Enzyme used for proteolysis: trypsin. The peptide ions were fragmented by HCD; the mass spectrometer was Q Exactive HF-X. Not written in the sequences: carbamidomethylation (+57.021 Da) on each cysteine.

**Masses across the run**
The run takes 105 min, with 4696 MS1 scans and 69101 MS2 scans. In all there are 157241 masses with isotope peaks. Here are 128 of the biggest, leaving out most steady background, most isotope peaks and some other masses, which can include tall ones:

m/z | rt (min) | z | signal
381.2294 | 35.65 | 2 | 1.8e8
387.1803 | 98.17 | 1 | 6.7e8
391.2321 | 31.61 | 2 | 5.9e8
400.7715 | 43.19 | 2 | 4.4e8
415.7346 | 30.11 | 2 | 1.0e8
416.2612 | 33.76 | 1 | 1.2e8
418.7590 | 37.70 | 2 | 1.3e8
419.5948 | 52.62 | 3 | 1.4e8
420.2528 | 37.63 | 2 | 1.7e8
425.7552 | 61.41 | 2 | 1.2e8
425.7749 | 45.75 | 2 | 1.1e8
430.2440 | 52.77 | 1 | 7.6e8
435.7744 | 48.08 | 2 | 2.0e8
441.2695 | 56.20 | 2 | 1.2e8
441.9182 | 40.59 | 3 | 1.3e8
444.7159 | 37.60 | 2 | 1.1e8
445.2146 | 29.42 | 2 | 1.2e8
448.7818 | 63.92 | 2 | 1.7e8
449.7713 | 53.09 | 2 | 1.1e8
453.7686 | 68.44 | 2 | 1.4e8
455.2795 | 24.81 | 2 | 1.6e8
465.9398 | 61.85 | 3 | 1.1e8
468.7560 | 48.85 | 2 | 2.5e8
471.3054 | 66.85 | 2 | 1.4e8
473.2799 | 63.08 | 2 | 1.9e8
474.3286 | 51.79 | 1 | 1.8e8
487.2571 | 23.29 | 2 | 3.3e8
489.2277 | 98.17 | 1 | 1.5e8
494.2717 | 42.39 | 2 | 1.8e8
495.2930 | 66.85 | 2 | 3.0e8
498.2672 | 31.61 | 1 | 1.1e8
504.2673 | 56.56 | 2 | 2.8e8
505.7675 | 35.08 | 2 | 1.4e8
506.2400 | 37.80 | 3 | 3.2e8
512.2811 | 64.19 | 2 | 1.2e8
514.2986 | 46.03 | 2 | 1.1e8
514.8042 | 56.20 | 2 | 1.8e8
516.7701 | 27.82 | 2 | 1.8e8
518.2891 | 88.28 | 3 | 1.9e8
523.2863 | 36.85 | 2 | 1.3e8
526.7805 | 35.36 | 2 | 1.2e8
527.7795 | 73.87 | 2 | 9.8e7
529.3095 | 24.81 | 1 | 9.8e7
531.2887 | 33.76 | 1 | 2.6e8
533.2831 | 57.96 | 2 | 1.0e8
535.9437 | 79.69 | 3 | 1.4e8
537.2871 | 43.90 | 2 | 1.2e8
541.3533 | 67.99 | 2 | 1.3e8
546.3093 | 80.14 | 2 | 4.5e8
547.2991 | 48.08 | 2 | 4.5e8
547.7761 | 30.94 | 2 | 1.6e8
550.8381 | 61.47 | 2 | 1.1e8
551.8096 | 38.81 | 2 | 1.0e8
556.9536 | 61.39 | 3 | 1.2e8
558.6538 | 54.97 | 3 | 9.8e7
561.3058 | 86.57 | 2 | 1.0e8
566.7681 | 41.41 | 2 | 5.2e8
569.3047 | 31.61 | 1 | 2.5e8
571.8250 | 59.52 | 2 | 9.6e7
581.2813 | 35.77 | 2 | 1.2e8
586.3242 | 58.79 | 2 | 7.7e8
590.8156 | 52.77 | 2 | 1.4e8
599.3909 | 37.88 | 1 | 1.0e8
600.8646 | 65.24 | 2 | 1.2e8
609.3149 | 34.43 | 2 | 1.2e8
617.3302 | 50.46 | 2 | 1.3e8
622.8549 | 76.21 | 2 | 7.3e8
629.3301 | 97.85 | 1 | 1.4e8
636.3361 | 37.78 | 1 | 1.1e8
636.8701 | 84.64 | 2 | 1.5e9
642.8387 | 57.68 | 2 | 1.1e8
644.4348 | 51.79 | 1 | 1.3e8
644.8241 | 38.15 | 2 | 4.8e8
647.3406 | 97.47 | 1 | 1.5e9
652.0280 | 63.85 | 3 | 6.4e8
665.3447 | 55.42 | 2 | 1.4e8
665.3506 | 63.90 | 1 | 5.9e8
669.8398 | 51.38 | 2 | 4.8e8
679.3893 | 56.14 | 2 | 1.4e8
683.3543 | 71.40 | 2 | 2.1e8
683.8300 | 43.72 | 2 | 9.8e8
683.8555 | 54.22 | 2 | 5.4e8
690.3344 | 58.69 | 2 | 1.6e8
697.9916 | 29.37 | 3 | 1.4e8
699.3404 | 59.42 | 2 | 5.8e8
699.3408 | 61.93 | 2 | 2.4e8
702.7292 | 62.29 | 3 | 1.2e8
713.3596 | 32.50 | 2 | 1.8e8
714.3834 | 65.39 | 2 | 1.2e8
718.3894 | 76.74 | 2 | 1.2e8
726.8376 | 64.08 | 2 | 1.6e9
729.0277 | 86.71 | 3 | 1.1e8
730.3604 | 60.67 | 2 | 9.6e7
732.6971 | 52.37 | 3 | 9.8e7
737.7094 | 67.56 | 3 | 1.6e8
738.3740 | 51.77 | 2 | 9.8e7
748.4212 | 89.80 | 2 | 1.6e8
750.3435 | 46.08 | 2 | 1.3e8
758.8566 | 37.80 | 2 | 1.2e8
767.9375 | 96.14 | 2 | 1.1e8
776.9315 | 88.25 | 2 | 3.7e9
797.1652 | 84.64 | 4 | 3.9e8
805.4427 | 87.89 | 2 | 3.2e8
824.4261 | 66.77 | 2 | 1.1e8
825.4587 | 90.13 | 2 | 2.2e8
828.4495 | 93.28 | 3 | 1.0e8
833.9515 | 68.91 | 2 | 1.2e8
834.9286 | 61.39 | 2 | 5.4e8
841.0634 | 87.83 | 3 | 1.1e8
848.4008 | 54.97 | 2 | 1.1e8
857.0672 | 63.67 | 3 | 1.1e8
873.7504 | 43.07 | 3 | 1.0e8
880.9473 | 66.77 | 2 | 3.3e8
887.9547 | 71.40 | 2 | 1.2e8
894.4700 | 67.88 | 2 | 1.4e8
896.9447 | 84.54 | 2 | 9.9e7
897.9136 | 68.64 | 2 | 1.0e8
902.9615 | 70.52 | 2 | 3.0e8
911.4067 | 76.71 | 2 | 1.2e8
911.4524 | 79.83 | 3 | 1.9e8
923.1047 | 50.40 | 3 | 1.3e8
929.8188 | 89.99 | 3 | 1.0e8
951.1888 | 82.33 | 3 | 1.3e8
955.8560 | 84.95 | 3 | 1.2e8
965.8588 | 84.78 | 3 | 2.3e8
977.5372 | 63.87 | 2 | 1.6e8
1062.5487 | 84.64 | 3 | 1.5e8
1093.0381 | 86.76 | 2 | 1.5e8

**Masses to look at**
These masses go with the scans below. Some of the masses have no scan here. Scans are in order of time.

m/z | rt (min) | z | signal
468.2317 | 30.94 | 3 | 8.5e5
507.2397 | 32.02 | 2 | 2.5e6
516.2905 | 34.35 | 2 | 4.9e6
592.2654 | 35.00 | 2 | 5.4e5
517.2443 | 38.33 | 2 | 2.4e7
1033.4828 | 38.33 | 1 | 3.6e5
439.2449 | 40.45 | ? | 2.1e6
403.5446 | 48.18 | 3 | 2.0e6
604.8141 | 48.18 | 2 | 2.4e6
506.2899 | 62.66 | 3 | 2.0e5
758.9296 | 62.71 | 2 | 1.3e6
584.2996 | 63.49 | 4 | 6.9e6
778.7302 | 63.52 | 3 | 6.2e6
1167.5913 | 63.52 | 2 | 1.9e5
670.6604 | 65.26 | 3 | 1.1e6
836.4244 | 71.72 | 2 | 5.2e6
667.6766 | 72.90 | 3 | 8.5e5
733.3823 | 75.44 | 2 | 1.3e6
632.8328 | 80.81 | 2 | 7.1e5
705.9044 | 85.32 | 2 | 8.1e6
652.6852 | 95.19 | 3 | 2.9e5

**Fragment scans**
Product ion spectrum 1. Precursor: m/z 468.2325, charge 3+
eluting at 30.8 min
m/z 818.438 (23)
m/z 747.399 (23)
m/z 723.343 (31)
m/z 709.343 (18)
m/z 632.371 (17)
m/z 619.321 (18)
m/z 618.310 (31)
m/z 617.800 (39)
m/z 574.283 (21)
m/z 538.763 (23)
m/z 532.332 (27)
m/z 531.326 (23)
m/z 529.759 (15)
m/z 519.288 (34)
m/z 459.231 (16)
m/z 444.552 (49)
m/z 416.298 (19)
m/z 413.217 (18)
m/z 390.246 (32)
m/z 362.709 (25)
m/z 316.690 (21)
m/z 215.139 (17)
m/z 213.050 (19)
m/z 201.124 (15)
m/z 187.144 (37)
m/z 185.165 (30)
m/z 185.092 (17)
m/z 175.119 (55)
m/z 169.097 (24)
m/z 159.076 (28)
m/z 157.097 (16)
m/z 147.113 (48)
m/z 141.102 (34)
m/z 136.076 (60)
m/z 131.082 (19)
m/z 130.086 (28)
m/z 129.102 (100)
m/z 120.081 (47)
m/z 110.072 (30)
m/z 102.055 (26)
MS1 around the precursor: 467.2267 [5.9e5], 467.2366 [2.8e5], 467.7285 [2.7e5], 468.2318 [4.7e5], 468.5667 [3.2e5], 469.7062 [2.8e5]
Suggested sequence: APSAEEADVE(me)SKR
Posterior probability: 45%
Not ruled out: APSAEEAD(me)VESKR (15%)
Same sequence; the site is what is uncertain.
Marked peaks (best match):
175.119 y1
390.246 y3
632.371 y5
316.690 y5++
747.399 y6
818.438 y7
538.763 y9++
574.283 y10++
617.800 y11++
444.552 y12+++
169.097 b2
529.759 y9-H2O++
141.102 a2
102.055 Imm-E

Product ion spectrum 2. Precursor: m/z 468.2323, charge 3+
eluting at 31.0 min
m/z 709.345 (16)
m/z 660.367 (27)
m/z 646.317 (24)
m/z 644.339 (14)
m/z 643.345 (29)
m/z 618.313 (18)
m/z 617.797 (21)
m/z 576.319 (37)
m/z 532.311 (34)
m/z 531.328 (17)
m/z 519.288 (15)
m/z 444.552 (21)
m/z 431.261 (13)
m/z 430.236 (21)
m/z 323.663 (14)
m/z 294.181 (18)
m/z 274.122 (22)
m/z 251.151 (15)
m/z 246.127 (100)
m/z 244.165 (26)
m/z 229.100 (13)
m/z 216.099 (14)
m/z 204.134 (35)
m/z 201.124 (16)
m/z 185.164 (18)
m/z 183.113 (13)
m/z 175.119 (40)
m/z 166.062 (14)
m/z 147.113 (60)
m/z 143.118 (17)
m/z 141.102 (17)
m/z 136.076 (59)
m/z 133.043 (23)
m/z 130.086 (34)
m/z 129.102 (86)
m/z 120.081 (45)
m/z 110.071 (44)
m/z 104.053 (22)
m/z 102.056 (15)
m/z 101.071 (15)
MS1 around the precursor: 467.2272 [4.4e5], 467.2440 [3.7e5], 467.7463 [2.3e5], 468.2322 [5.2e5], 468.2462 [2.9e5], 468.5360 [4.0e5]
Suggested sequence: DQDSDVIAQNVAK
Posterior probability: 20%
Not ruled out: APSAEEAD(me)VESKR (15%); APSAE(me)EADVESKR (10%); APSAEE(me)ADVESKR (10%)
Marked peaks (best match):
147.113 y1
431.261 y4
644.339 y12++
129.102 y1-H2O
130.086 y1-NH3
201.124 y2-NH3
216.099 a2
101.071 Imm-Q

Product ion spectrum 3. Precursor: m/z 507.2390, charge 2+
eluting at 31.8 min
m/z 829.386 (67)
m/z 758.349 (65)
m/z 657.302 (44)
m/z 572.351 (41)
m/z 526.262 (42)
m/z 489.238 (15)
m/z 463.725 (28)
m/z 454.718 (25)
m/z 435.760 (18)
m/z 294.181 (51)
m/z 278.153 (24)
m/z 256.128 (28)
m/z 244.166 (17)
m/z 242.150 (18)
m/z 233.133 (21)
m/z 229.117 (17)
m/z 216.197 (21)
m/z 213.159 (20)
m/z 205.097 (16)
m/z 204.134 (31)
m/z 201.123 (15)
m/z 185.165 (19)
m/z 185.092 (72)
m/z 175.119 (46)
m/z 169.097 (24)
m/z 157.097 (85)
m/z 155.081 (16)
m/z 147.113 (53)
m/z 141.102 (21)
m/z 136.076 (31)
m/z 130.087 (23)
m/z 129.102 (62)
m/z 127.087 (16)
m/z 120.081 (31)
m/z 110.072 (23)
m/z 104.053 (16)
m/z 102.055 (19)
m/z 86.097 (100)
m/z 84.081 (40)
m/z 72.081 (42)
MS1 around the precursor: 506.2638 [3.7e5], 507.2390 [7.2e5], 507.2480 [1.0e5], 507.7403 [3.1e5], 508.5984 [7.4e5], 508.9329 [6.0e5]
Suggested sequence: SPATMTSYR
Posterior probability: 99%
Marked peaks:
175.119 y1
526.262 y4
657.302 y5
758.349 y6
829.386 y7
463.725 y8++
185.092 b2
256.128 b3
454.718 y8-H2O++
157.097 a2
141.102 internal PA-CO
169.097 internal PA
104.053 Imm-M
136.076 Imm-Y

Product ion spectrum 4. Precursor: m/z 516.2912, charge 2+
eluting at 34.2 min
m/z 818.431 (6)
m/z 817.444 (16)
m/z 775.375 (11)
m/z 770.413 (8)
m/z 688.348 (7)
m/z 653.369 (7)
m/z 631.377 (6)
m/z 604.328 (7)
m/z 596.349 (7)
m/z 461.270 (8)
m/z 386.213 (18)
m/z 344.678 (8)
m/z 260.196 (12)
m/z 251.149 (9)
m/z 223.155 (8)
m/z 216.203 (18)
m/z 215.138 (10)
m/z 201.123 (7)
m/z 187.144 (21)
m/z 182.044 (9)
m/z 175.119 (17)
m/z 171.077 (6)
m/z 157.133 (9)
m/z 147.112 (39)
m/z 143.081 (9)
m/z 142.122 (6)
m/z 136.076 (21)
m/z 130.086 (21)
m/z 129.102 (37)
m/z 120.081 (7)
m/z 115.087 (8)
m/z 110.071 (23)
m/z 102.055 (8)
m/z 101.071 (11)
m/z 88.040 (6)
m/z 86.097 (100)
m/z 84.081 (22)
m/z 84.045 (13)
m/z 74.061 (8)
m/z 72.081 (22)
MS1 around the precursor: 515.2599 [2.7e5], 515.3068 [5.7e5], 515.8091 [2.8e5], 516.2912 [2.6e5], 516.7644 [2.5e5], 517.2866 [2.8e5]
Suggested sequence: LTGEAVVNTK
Posterior probability: 90%
Marked peaks:
147.112 y1
461.270 y4
631.377 y6
817.444 y8
215.138 b2
129.102 y1-H2O
130.086 y1-NH3
187.144 a2
72.081 Imm-V
74.061 Imm-T
84.045 Imm-E-H2O
84.081 Imm-K-NH3
86.097 Imm-L/I
102.055 Imm-E

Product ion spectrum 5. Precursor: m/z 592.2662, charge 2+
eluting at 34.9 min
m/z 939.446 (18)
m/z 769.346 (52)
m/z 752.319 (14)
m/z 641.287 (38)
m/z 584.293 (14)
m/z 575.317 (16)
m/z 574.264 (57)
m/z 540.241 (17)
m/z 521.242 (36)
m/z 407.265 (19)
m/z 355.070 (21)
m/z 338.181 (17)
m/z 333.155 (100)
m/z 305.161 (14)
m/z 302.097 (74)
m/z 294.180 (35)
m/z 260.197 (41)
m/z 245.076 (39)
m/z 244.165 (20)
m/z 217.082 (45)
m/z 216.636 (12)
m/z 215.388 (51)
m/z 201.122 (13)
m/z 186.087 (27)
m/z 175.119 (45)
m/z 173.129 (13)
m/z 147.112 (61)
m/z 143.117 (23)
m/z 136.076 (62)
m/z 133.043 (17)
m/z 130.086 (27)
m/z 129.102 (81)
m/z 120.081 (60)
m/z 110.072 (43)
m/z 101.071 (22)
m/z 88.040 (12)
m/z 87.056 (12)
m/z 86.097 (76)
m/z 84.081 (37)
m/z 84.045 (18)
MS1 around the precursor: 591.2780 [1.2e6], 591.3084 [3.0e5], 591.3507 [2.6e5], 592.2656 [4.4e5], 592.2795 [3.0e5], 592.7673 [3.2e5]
Suggested sequence: DEGIQTSYDR
Posterior probability: 99%
Marked peaks:
175.119 y1
540.241 y4
641.287 y5
769.346 y6
939.446 y8
245.076 b2
302.097 b3
752.319 y6-NH3
88.040 a1
217.082 a2
84.045 Imm-E-H2O
86.097 Imm-L/I
101.071 Imm-Q
136.076 Imm-Y

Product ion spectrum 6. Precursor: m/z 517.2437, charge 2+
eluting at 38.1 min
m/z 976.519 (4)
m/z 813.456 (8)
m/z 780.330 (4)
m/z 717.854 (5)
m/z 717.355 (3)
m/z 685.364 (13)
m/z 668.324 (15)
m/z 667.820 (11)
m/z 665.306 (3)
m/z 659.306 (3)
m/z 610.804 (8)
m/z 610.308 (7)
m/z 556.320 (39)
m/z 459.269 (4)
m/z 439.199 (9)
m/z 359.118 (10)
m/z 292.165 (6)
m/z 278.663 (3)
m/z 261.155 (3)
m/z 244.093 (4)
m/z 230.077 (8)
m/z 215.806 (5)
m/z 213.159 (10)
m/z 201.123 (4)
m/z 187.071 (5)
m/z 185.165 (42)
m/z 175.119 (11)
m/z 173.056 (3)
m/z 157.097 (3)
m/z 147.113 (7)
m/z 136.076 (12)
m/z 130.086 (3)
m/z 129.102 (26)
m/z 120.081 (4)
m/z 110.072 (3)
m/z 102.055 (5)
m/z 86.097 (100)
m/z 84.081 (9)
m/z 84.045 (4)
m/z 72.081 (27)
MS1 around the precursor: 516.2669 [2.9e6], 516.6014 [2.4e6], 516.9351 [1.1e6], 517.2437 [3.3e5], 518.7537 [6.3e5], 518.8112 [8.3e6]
Suggested sequence: VGPDCMINK
Posterior probability: 85%
Marked peaks:
147.113 y1
261.155 y2
665.306 y5
780.330 y6
439.199 y7++
157.097 b2
130.086 y1-NH3
129.102 a2
72.081 Imm-V
84.081 Imm-K-NH3
86.097 Imm-L/I
Another precursor seems to contribute: IVDGGEYKEPGGGIR [z=3] - y1 175.119, b2 213.159, y5 459.269, y6 556.320, y7 685.364, y8 813.456, y9 976.519

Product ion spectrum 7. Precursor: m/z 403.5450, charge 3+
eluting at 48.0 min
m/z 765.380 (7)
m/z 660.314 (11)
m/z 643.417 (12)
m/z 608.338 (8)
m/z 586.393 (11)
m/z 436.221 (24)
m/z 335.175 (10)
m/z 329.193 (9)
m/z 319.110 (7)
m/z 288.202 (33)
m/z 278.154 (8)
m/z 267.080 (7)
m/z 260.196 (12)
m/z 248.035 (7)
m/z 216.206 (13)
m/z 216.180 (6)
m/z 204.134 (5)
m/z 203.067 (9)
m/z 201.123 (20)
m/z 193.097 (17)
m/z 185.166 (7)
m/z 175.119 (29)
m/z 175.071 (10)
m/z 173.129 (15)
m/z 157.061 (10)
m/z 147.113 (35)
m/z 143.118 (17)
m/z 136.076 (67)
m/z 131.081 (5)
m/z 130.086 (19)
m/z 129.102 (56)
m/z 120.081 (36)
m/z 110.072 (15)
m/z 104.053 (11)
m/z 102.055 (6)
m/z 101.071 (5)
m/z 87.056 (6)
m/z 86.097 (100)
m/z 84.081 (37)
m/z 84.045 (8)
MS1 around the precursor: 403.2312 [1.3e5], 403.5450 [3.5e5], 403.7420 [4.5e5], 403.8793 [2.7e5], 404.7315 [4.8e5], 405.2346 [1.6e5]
Suggested sequence: SDLKDTLTGMK
Posterior probability: 99%
Marked peaks:
147.113 y1
278.154 y2
335.175 y3
436.221 y4
765.380 y7
203.067 b2
660.314 b6
129.102 y1-H2O
130.086 y1-NH3
175.071 a2
84.081 Imm-K-NH3
86.097 Imm-L/I
104.053 Imm-M

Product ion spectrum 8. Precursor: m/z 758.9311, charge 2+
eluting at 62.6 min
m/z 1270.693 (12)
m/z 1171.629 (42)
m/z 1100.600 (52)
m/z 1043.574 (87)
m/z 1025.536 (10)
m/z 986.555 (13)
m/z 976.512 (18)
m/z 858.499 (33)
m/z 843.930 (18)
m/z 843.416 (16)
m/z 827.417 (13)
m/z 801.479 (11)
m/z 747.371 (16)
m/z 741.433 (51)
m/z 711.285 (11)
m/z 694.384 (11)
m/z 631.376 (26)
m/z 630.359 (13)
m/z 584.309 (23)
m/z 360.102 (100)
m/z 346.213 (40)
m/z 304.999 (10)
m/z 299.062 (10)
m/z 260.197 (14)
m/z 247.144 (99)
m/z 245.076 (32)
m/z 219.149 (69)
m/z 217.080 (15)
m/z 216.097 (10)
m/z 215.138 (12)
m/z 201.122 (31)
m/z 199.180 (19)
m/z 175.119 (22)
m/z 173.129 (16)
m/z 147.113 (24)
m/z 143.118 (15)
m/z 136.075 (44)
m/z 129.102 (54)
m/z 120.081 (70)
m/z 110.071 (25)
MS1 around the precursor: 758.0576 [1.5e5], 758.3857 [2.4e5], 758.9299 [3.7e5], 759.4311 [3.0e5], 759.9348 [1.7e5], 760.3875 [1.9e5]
Suggested sequence: FVVAGGGAGGIGTAAALK
Posterior probability: 99%
Marked peaks:
147.113 y1
260.197 y2
631.376 y7
801.479 y9
858.499 y10
986.555 y12
1043.574 y13
1100.600 y14
1171.629 y15
1270.693 y16
247.144 b2
346.213 b3
129.102 y1-H2O
219.149 a2
120.081 Imm-F

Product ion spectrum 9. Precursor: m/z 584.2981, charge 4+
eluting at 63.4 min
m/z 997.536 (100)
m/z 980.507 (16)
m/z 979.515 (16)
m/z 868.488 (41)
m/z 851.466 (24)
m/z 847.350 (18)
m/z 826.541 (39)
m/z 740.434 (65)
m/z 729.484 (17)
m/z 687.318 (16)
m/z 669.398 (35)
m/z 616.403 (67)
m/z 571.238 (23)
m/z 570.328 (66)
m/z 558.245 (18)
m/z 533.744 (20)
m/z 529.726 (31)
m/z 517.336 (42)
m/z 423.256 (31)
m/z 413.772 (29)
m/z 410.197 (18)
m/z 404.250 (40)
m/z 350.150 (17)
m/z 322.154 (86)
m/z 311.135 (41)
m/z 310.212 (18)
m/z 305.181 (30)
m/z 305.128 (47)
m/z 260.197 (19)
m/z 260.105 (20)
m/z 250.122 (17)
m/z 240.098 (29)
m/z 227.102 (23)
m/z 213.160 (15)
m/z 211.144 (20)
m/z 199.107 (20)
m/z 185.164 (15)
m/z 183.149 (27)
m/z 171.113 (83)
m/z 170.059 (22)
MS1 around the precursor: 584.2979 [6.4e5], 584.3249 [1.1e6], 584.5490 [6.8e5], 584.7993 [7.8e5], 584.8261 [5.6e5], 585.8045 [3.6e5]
Suggested sequence: WYPEVSHHCPNTPIVLVGTK
Posterior probability: 90%
Marked peaks:
305.181 y3
404.250 y4
517.336 y5
616.403 y6
729.484 y7
826.541 y8
413.772 y8++
350.150 b2
322.154 a2
310.212 internal PIV
687.318 internal PEVSHH

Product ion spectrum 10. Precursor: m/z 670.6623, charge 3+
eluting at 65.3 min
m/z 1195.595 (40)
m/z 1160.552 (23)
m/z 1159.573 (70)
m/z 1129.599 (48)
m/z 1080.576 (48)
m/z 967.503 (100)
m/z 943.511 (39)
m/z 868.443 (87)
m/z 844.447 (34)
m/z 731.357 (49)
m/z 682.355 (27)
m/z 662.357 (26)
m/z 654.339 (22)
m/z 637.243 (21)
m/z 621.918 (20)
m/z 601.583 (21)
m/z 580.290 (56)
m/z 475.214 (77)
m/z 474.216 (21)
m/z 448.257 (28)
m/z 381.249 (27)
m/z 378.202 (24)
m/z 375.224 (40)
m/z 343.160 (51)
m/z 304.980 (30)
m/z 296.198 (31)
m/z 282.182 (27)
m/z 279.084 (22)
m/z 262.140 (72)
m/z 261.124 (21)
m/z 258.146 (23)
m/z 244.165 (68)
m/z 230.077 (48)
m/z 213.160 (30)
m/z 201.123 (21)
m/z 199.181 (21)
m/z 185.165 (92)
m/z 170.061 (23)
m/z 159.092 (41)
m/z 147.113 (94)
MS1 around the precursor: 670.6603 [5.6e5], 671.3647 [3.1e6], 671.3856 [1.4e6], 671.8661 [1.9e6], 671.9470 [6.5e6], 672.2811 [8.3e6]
Suggested sequence: NDILYTMPGHTDTVTGFK
Posterior probability: 80%
Marked peaks:
147.113 y1
868.443 y8
1159.573 y11
580.290 y11++
230.077 b2
343.160 b3
258.146 internal VTG
378.202 internal LYT

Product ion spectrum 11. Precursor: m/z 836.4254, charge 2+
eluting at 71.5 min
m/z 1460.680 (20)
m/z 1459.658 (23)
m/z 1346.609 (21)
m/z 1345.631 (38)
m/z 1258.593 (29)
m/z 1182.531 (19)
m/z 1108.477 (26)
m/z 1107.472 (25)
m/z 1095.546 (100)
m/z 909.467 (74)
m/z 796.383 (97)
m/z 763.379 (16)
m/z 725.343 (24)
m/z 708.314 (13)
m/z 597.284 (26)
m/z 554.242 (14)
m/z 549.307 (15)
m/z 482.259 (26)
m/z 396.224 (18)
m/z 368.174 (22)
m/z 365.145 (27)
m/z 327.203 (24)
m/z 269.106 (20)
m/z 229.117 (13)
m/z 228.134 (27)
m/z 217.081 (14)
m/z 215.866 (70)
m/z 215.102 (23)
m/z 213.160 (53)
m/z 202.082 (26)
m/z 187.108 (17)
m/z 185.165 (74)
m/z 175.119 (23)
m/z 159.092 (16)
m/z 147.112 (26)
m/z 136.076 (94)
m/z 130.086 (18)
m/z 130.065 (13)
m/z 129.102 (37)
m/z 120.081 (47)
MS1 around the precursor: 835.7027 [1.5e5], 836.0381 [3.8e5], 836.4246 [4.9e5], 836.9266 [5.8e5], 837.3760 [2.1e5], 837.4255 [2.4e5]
Suggested sequence: unidentified

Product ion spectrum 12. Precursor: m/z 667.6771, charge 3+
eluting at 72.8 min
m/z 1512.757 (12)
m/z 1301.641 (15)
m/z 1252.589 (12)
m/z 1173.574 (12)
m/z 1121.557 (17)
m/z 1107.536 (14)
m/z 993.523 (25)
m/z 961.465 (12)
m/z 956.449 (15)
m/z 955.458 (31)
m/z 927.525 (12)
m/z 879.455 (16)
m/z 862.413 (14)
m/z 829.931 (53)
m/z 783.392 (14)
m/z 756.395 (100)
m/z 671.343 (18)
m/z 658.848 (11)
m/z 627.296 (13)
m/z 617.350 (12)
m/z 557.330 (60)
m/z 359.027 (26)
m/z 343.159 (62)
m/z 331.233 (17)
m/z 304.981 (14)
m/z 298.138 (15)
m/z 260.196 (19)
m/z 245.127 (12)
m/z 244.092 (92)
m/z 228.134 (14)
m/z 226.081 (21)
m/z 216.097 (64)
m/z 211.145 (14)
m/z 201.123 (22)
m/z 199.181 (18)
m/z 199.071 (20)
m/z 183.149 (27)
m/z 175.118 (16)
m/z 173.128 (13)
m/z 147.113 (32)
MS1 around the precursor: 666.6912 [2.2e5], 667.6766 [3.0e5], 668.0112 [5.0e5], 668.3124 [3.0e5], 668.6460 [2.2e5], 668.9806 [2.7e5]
Suggested sequence: NEVFPIQMDVRDPEAIK
Posterior probability: 99%
Marked peaks:
147.113 y1
260.196 y2
331.233 y3
557.330 y5
927.525 y8
1301.641 y11
756.395 y13++
829.931 y14++
879.455 y15++
244.092 b2
343.159 b3
1173.574 b10
226.081 b2-H2O
862.413 b15-H2O++
216.097 a2
183.149 internal PI-CO
211.145 internal PI
245.127 internal FP
298.138 internal PEA

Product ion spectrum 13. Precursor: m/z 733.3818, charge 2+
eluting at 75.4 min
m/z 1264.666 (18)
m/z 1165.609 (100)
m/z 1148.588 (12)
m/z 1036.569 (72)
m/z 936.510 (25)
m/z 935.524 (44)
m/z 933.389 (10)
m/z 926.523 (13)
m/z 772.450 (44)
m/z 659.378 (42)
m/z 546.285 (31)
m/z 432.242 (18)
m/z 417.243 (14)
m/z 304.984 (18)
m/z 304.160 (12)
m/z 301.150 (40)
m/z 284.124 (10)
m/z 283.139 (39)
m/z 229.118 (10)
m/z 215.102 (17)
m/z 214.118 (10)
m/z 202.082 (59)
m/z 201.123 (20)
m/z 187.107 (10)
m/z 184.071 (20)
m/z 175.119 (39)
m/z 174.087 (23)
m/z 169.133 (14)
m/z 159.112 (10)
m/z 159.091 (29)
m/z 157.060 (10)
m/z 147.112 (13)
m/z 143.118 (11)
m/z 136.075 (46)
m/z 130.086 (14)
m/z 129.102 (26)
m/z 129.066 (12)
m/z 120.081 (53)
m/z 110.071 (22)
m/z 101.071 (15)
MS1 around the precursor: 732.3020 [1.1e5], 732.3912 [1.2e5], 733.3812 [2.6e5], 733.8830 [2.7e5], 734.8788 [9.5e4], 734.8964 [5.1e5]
Suggested sequence: NSVETYLIEIER
Posterior probability: 99%
Marked peaks:
175.119 y1
304.160 y2
417.243 y3
546.285 y4
659.378 y5
772.450 y6
935.524 y7
1036.569 y8
1165.609 y9
1264.666 y10
202.082 b2
301.150 b3
1148.588 y9-NH3
184.071 b2-H2O
283.139 b3-H2O
284.124 b3-NH3
174.087 a2
159.112 internal SV-CO
187.107 internal SV
201.123 internal VE-CO
229.118 internal VE
136.075 Imm-Y

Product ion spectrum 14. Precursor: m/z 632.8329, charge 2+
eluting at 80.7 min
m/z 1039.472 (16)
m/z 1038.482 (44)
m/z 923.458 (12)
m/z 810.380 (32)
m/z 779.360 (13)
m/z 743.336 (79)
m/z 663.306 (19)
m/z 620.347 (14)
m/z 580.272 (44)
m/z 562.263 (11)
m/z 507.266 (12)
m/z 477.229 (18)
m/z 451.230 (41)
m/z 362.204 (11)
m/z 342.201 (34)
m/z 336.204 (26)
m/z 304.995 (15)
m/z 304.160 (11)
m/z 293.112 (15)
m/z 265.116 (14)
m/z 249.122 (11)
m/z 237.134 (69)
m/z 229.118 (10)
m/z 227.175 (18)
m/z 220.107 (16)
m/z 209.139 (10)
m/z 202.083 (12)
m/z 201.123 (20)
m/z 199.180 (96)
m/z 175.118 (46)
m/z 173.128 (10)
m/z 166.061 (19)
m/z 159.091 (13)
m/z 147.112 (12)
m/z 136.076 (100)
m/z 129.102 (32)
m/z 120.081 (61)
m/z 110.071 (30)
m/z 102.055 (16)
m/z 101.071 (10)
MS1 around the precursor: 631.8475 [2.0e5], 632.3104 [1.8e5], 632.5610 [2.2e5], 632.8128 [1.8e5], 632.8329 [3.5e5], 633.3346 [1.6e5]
Suggested sequence: LIDIFWDQSK
Posterior probability: 99%
Marked peaks:
147.112 y1
362.204 y3
477.229 y4
663.306 y5
810.380 y6
923.458 y7
1038.482 y8
227.175 b2
342.201 b3
129.102 y1-H2O
199.180 a2
562.263 internal DIFW
101.071 Imm-Q
120.081 Imm-F
159.091 Imm-W

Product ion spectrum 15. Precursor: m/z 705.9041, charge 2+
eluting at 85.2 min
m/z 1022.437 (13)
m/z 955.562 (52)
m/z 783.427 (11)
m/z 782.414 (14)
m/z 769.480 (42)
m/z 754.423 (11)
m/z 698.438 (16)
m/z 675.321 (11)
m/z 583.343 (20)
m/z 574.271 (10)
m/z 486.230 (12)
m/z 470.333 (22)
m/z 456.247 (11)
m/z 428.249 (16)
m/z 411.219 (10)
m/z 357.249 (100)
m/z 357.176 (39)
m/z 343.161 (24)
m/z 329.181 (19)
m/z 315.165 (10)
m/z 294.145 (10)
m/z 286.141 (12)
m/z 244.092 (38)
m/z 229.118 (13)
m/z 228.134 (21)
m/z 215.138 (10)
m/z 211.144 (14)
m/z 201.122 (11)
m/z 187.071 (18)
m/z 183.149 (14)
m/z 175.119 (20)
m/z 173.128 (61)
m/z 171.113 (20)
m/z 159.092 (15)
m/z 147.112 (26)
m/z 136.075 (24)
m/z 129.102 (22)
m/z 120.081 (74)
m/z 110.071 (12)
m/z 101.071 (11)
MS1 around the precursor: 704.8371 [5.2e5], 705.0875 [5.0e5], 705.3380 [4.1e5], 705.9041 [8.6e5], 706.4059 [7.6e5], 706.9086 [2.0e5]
Suggested sequence: no reliable match

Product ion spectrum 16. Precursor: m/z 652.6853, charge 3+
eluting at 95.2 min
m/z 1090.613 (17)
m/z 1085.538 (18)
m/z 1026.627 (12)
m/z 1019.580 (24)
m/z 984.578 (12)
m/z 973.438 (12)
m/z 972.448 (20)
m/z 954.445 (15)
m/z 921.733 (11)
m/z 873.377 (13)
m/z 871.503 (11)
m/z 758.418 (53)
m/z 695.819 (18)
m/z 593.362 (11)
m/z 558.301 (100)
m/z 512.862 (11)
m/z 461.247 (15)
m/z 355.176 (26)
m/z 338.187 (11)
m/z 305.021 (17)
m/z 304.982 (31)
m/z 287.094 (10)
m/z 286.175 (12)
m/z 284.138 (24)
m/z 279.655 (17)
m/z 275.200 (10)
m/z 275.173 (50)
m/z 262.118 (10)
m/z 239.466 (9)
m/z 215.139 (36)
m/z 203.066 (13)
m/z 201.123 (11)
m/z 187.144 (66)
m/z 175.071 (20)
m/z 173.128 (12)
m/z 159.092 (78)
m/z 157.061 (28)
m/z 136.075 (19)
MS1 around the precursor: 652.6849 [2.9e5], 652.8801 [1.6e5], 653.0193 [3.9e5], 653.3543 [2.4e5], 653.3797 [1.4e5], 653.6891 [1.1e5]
Suggested sequence: SDWFVHTVLLSLPWAGK
Posterior probability: 99%
Marked peaks:
275.173 y3
461.247 y4
558.301 y5
279.655 y5++
758.418 y7
871.503 y8
984.578 y9
203.066 b2
873.377 b7
972.448 b8
1085.538 b9
954.445 b8-H2O
175.071 a2
173.128 internal TV-CO
201.123 internal TV
284.138 internal PW
355.176 internal PWA
159.092 Imm-W

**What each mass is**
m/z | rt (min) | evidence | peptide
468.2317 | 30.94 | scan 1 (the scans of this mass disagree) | APSAEEADVE(me)SKR (only a guess)
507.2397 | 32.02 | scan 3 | SPATMTSYR
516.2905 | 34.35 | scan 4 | LTGEAVVNTK
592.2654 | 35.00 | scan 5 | DEGIQTSYDR
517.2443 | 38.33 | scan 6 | VGPDCMINK
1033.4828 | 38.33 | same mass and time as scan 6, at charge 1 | VGPDCMINK
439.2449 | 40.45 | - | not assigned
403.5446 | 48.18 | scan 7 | SDLKDTLTGMK
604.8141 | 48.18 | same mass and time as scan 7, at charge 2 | SDLKDTLTGMK
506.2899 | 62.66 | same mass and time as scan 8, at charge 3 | FVVAGGGAGGIGTAAALK
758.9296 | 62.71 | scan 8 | FVVAGGGAGGIGTAAALK
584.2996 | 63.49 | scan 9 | WYPEVSHHCPNTPIVLVGTK
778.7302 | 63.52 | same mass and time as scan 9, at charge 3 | WYPEVSHHCPNTPIVLVGTK
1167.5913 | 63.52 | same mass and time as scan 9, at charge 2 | WYPEVSHHCPNTPIVLVGTK
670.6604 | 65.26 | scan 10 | NDILYTMPGHTDTVTGFK (uncertain)
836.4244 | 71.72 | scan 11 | not assigned
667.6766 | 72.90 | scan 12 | NEVFPIQMDVRDPEAIK
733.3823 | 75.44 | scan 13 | NSVETYLIEIER
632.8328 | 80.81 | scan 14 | LIDIFWDQSK
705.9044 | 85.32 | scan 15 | not assigned
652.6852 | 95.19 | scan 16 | SDWFVHTVLLSLPWAGK